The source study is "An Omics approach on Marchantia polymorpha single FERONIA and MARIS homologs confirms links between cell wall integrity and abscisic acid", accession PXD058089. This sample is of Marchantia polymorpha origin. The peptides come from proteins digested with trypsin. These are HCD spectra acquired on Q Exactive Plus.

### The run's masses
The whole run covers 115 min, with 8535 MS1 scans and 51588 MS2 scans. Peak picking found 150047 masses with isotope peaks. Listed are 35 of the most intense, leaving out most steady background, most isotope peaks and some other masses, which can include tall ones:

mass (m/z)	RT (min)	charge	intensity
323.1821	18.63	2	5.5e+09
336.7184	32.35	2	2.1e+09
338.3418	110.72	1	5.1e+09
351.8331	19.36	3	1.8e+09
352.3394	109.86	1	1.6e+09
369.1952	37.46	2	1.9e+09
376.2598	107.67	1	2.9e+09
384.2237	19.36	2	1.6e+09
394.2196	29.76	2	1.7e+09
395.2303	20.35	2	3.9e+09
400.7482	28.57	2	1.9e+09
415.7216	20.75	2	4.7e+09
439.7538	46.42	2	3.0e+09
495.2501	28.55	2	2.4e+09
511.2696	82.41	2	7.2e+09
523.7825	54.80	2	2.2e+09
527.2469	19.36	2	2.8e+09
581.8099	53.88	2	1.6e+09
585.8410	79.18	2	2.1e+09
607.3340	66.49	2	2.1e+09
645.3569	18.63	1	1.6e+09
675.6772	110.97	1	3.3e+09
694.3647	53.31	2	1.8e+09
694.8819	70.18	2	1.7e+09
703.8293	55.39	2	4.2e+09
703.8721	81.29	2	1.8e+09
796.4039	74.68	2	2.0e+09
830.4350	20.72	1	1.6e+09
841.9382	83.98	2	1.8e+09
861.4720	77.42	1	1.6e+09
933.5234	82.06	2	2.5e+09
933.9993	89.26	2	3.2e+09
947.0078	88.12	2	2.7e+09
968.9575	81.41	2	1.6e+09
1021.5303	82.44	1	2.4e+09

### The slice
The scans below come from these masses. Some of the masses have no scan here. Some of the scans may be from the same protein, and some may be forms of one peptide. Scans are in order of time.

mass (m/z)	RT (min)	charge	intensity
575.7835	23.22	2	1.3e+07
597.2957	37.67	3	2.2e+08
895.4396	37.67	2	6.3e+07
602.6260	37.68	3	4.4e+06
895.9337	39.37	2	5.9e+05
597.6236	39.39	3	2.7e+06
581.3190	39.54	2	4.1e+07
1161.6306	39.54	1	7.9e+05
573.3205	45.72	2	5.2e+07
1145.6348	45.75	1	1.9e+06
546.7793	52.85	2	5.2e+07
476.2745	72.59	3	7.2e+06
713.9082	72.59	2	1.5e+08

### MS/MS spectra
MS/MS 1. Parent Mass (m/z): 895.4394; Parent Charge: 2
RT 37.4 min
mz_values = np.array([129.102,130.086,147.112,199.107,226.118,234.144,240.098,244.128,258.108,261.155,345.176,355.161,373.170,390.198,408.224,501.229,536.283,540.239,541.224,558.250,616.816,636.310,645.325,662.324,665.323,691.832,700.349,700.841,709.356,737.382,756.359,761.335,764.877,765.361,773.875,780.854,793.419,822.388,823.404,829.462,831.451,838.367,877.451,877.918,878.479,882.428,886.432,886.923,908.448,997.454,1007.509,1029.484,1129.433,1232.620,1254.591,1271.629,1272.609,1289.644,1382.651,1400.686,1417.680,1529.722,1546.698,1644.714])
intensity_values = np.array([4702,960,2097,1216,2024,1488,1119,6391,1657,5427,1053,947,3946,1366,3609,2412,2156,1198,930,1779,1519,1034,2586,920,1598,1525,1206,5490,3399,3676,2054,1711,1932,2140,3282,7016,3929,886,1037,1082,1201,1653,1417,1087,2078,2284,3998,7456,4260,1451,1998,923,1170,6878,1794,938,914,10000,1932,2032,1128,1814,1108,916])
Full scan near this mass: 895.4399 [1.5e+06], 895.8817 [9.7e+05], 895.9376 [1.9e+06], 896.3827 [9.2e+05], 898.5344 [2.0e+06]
Sequences that fit: {"SGVEQGPQVDKEQFNK": 0.99}
Source protein: Aldehyde dehydrogenase domain-containing protein (AXG93_3825s1230, A0A176W9A7)
Peak identities: 147.112 y1; 261.155 y2; 408.224 y3; 536.283 y4; 665.323 y5; 793.419 y6; 908.448 y7; 1007.509 y8; 1232.620 y10; 616.816 y10^2+; 1289.644 y11; 645.325 y11^2+; 709.356 y12^2+; 773.875 y13^2+; 823.404 y14^2+; 244.128 b3; 373.170 b4; 501.229 b5; 558.250 b6; 882.428 b9; 997.454 b10; 1254.591 b12; 1382.651 b13; 691.832 b13^2+; 1529.722 b14; 765.361 b14^2+; 822.388 b15^2+; 129.102 y1-H2O; 130.086 y1-NH3; 1271.629 y11-H2O; 1272.609 y11-NH3; 1400.686 y12-NH3; 700.349 y12-H2O^2+; 700.841 y12-NH3^2+; 764.877 y13-H2O^2+; 226.118 b3-H2O; 355.161 b4-H2O; 540.239 b6-H2O; 541.224 b6-NH3; 756.359 b14-H2O^2+; 345.176 a4; 886.432 precursor-H2O^2+; 886.923 precursor-NH3^2+; 240.098 EQ-H2O internal; 258.108 EQ internal

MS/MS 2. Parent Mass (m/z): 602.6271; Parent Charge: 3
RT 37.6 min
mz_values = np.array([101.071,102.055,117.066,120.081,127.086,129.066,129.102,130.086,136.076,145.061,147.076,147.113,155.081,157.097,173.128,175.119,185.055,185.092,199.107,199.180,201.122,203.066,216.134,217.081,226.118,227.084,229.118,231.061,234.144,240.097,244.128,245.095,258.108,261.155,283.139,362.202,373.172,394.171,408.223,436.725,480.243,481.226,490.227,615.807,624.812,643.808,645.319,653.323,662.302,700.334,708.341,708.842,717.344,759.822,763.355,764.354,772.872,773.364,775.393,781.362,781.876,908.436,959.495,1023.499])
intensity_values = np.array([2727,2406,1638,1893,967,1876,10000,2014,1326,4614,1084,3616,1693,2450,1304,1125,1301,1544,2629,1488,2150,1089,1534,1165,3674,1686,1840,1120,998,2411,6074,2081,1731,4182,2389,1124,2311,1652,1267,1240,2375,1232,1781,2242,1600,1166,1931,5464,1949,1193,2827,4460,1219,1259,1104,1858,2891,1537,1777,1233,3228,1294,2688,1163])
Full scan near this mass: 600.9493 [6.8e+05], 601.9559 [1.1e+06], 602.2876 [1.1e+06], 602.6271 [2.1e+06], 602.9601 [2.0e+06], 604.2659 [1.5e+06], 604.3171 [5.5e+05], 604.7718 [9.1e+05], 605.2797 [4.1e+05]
Compared with scan 1, this peptide measures about 16.00 Da heavier. Recurring here: that scan's b3, b4, y1, y2, y3 and y7. Moved by the same mass, divided by the ion's charge: that scan's b14^2+ to 773.364, y10^2+ to 624.812, y11^2+ to 653.323, y12^2+ to 717.344, y13^2+ to 781.876.
Sequences that fit: {"SGVEQGP(ox)QVDKEQFNK": 0.55}
Source protein: Aldehyde dehydrogenase domain-containing protein (AXG93_3825s1230, A0A176W9A7), if the peptide is right
Peak identities: 147.113 y1; 261.155 y2; 408.223 y3; 908.436 y7; 624.812 y10^2+; 653.323 y11^2+; 717.344 y12^2+; 781.876 y13^2+; 145.061 b2; 244.128 b3; 373.172 b4; 773.364 b14^2+; 129.102 y1-H2O; 130.086 y1-NH3; 615.807 y10-H2O^2+; 708.341 y12-H2O^2+; 708.842 y12-NH3^2+; 772.872 y13-H2O^2+; 226.118 b3-H2O; 764.354 b14-H2O^2+; 117.066 a2; 216.134 a3; 157.097 GV internal; 201.122 VE-CO internal; 229.118 VE internal; 240.097 EQ-H2O internal; 258.108 EQ internal; 101.071 Imm-Q; 102.055 Imm-E; 120.081 Imm-F

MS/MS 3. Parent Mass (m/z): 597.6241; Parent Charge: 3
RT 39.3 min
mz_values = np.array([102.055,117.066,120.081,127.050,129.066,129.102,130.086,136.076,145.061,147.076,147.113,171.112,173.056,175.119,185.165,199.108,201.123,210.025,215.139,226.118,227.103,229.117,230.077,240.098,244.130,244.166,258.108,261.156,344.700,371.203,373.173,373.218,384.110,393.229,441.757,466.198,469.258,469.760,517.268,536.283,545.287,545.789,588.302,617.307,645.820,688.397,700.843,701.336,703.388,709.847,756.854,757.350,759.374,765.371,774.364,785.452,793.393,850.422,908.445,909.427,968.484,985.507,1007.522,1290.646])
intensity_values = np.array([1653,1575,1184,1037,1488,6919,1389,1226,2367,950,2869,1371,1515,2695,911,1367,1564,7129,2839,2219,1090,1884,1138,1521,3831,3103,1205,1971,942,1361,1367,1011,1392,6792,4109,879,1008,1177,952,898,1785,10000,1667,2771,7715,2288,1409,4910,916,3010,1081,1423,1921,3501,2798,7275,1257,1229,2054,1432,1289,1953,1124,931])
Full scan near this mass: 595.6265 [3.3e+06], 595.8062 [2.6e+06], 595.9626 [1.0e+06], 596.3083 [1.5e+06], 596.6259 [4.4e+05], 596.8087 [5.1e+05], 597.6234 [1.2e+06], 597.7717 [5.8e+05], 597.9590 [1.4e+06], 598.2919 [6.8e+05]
Relative to scan 1, the neutral mass is about 0.99 Da heavier. Shared peaks include scan 1's b3, b4, y1, y2, y4, y7 and y8. Shifted by that mass, divided by the ion's charge: that scan's y10^2+ to 617.307, y11 to 1290.646, y11^2+ to 645.820, y12^2+ to 709.847, y13^2+ to 774.364.
Sequences that fit: {"SGVEQGPQ(deam)VDKEQFNK": 0.95}
Source protein: Aldehyde dehydrogenase domain-containing protein (AXG93_3825s1230, A0A176W9A7)
Peak identities: 147.113 y1; 261.156 y2; 536.283 y4; 908.445 y7; 1007.522 y8; 617.307 y10^2+; 1290.646 y11; 645.820 y11^2+; 709.847 y12^2+; 774.364 y13^2+; 145.061 b2; 244.130 b3; 373.173 b4; 129.102 y1-H2O; 130.086 y1-NH3; 700.843 y12-H2O^2+; 701.336 y12-NH3^2+; 765.371 y13-H2O^2+; 127.050 b2-H2O; 226.118 b3-H2O; 756.854 b14-H2O^2+; 757.350 b14-NH3^2+; 117.066 a2; 102.055 Imm-E; 120.081 Imm-F

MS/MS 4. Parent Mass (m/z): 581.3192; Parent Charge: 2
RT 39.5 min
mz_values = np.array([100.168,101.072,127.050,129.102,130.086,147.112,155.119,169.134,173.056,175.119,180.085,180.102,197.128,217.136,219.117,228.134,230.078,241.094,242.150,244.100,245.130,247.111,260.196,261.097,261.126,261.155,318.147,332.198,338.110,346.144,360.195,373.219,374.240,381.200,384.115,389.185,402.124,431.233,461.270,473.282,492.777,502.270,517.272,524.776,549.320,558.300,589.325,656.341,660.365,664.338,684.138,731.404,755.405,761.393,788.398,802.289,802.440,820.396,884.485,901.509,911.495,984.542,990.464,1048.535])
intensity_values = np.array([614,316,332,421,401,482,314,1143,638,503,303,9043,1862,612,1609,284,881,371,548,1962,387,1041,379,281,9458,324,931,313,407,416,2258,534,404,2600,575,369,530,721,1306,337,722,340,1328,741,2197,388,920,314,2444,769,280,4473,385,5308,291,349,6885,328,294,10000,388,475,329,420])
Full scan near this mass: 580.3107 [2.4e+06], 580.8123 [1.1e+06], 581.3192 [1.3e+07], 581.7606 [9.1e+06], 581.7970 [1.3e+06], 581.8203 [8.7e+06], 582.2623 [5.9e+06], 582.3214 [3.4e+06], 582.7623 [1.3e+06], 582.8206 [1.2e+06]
Sequences that fit: {"IM(ox)VAAAQSNLK": 0.99}
Source protein: Aldehyde dehydrogenase domain-containing protein (AXG93_3825s1230, A0A176W9A7)
Peak identities: 147.112 y1; 260.196 y2; 374.240 y3; 461.270 y4; 589.325 y5; 660.365 y6; 731.404 y7; 802.440 y8; 901.509 y9; 1048.535 y10; 524.776 y10^2+; 261.126 b2; 360.195 b3; 431.233 b4; 502.270 b5; 788.398 b8; 129.102 y1-H2O; 130.086 y1-NH3; 884.485 y9-NH3; 984.542 y10-CH4SO; 492.777 y10-CH4SO^2+; 197.128 b2-CH4SO; 332.198 a3; 549.320 precursor-CH4SO^2+; 219.117 M(ox)V-CO internal; 228.134 NL internal; 242.150 VAA internal; 247.111 M(ox)V internal; 318.147 M(ox)VA internal; 389.185 M(ox)VAA internal; 101.072 Imm-Q

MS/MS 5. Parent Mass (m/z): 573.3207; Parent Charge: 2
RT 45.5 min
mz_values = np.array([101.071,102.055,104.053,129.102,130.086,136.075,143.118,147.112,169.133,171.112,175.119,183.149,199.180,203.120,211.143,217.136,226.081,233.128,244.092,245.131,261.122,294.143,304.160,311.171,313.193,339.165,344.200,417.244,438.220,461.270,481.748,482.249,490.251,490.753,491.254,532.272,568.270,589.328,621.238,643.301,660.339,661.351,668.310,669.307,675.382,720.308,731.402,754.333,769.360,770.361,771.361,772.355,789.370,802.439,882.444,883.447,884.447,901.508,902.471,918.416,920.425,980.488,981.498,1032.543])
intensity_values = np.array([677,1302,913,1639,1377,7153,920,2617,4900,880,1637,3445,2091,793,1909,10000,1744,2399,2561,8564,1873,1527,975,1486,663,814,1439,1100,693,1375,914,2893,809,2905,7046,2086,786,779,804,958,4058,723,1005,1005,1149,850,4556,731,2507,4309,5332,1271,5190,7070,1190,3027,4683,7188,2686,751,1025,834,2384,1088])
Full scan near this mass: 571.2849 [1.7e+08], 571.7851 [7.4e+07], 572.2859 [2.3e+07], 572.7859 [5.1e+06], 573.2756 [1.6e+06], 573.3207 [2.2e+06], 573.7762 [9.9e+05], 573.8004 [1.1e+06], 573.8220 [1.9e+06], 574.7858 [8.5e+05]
Against scan 4, the neutral mass is about 16.00 Da lighter. Recurring here: that scan's y1, y4, y5, y7, y8 and y9. Shifted by that mass: that scan's b2 to 245.131, b3 to 344.200, y10 to 1032.543.
Sequences that fit: {"IMVAAAQSNLK": 0.99}
Source protein: Aldehyde dehydrogenase domain-containing protein (AXG93_3825s1230, A0A176W9A7)
Peak identities: 147.112 y1; 461.270 y4; 589.328 y5; 731.402 y7; 802.439 y8; 901.508 y9; 1032.543 y10; 245.131 b2; 344.200 b3; 129.102 y1-H2O; 130.086 y1-NH3; 217.136 a2; 101.071 Imm-Q; 104.053 Imm-M

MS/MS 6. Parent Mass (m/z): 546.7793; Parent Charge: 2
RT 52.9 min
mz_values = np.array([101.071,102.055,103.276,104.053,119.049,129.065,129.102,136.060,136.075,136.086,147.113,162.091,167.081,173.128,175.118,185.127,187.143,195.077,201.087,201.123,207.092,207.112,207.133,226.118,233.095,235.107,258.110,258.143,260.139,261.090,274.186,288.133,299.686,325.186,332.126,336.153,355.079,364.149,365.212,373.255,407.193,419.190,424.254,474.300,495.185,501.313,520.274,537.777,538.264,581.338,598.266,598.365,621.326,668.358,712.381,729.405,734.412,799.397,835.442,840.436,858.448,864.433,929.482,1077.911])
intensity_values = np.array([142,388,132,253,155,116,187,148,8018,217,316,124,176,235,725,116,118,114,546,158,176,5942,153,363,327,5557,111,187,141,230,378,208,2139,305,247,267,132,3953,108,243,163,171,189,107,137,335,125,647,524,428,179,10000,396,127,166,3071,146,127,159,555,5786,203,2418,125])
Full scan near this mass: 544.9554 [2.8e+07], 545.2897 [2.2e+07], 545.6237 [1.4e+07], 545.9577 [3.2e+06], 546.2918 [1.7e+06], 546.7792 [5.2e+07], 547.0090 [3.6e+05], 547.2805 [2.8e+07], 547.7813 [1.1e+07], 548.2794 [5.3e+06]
Sequences that fit: {"YAEMPQVVR": 0.99}
Source protein: Aldehyde dehydrogenase domain-containing protein (AXG93_3825s1230, A0A176W9A7)
Peak identities: 175.118 y1; 274.186 y2; 373.255 y3; 501.313 y4; 598.365 y5; 299.686 y5^2+; 729.405 y6; 858.448 y7; 929.482 y8; 235.107 b2; 364.149 b3; 495.185 b4; 581.338 y5-NH3; 712.381 y6-NH3; 840.436 y7-H2O; 207.112 a2; 336.153 a3; 537.777 precursor-H2O^2+; 538.264 precursor-NH3^2+; 201.087 AE internal; 226.118 PQ internal; 233.095 EM-CO internal; 261.090 EM internal; 325.186 PQV internal; 332.126 AEM internal; 424.254 PQVV internal; 101.071 Imm-Q; 102.055 Imm-E; 104.053 Imm-M; 136.075 Imm-Y

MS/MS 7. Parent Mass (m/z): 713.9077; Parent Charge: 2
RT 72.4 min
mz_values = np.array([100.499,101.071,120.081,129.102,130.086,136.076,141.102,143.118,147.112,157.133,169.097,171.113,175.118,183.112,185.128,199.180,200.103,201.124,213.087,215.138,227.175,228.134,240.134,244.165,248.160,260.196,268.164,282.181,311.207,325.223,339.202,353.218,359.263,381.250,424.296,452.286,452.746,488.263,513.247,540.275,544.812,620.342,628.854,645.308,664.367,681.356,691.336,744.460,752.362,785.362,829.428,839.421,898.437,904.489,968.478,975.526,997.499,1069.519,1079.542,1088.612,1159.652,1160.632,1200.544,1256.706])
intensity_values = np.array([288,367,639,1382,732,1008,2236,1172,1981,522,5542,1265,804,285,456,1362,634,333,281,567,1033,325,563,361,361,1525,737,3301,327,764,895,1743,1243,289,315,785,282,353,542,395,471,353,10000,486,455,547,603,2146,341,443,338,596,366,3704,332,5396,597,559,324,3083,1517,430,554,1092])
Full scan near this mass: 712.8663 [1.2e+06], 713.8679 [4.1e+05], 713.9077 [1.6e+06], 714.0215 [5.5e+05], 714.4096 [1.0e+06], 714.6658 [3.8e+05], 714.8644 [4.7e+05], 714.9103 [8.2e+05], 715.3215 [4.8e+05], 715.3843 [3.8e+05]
Sequences that fit: {"VAPALAC(cam)GNTIVLK": 0.99}
Source protein: Aldehyde dehydrogenase domain-containing protein (AXG93_3825s1230, A0A176W9A7)
Peak identities: 147.112 y1; 260.196 y2; 359.263 y3; 744.460 y7; 904.489 y8; 452.746 y8^2+; 975.526 y9; 488.263 y9^2+; 1088.612 y10; 544.812 y10^2+; 1159.652 y11; 1256.706 y12; 628.854 y12^2+; 664.367 y13^2+; 171.113 b2; 268.164 b3; 339.202 b4; 452.286 b5; 129.102 y1-H2O; 130.086 y1-NH3; 620.342 y12-NH3^2+; 143.118 a2; 311.207 a4; 141.102 AP-CO internal; 157.133 AL-CO internal; 169.097 AP internal; 185.128 AL internal; 215.138 TI internal; 240.134 APA internal; 282.181 PAL internal; 353.218 APAL internal; 513.247 PALAC(cam) internal

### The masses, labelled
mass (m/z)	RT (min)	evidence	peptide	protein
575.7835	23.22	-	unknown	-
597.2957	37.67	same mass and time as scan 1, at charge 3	SGVEQGPQVDKEQFNK	Aldehyde dehydrogenase domain-containing protein (A0A176W9A7)
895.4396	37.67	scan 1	SGVEQGPQVDKEQFNK	Aldehyde dehydrogenase domain-containing protein (A0A176W9A7)
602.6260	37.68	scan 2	SGVEQGP(ox)QVDKEQFNK (uncertain)	Aldehyde dehydrogenase domain-containing protein (A0A176W9A7), if the peptide is right
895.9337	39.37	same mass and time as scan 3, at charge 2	SGVEQGPQ(deam)VDKEQFNK	Aldehyde dehydrogenase domain-containing protein (A0A176W9A7)
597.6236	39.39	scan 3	SGVEQGPQ(deam)VDKEQFNK	Aldehyde dehydrogenase domain-containing protein (A0A176W9A7)
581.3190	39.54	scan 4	IM(ox)VAAAQSNLK	Aldehyde dehydrogenase domain-containing protein (A0A176W9A7)
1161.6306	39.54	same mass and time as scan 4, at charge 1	IM(ox)VAAAQSNLK	Aldehyde dehydrogenase domain-containing protein (A0A176W9A7)
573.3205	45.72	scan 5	IMVAAAQSNLK	Aldehyde dehydrogenase domain-containing protein (A0A176W9A7)
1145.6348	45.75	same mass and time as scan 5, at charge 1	IMVAAAQSNLK	Aldehyde dehydrogenase domain-containing protein (A0A176W9A7)
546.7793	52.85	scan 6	YAEMPQVVR	Aldehyde dehydrogenase domain-containing protein (A0A176W9A7)
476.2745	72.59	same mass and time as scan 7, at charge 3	VAPALAC(cam)GNTIVLK	Aldehyde dehydrogenase domain-containing protein (A0A176W9A7)
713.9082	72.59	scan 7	VAPALAC(cam)GNTIVLK	Aldehyde dehydrogenase domain-containing protein (A0A176W9A7)

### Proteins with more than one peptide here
- Scans 1, 3, 4, 5, 6 and 7: 4 peptides of Aldehyde dehydrogenase domain-containing protein (AXG93_3825s1230, A0A176W9A7). These scans cover residues 172-180, 232-245, 306-316 and 390-405 of its 554 residues. Scan 2 may belong here too.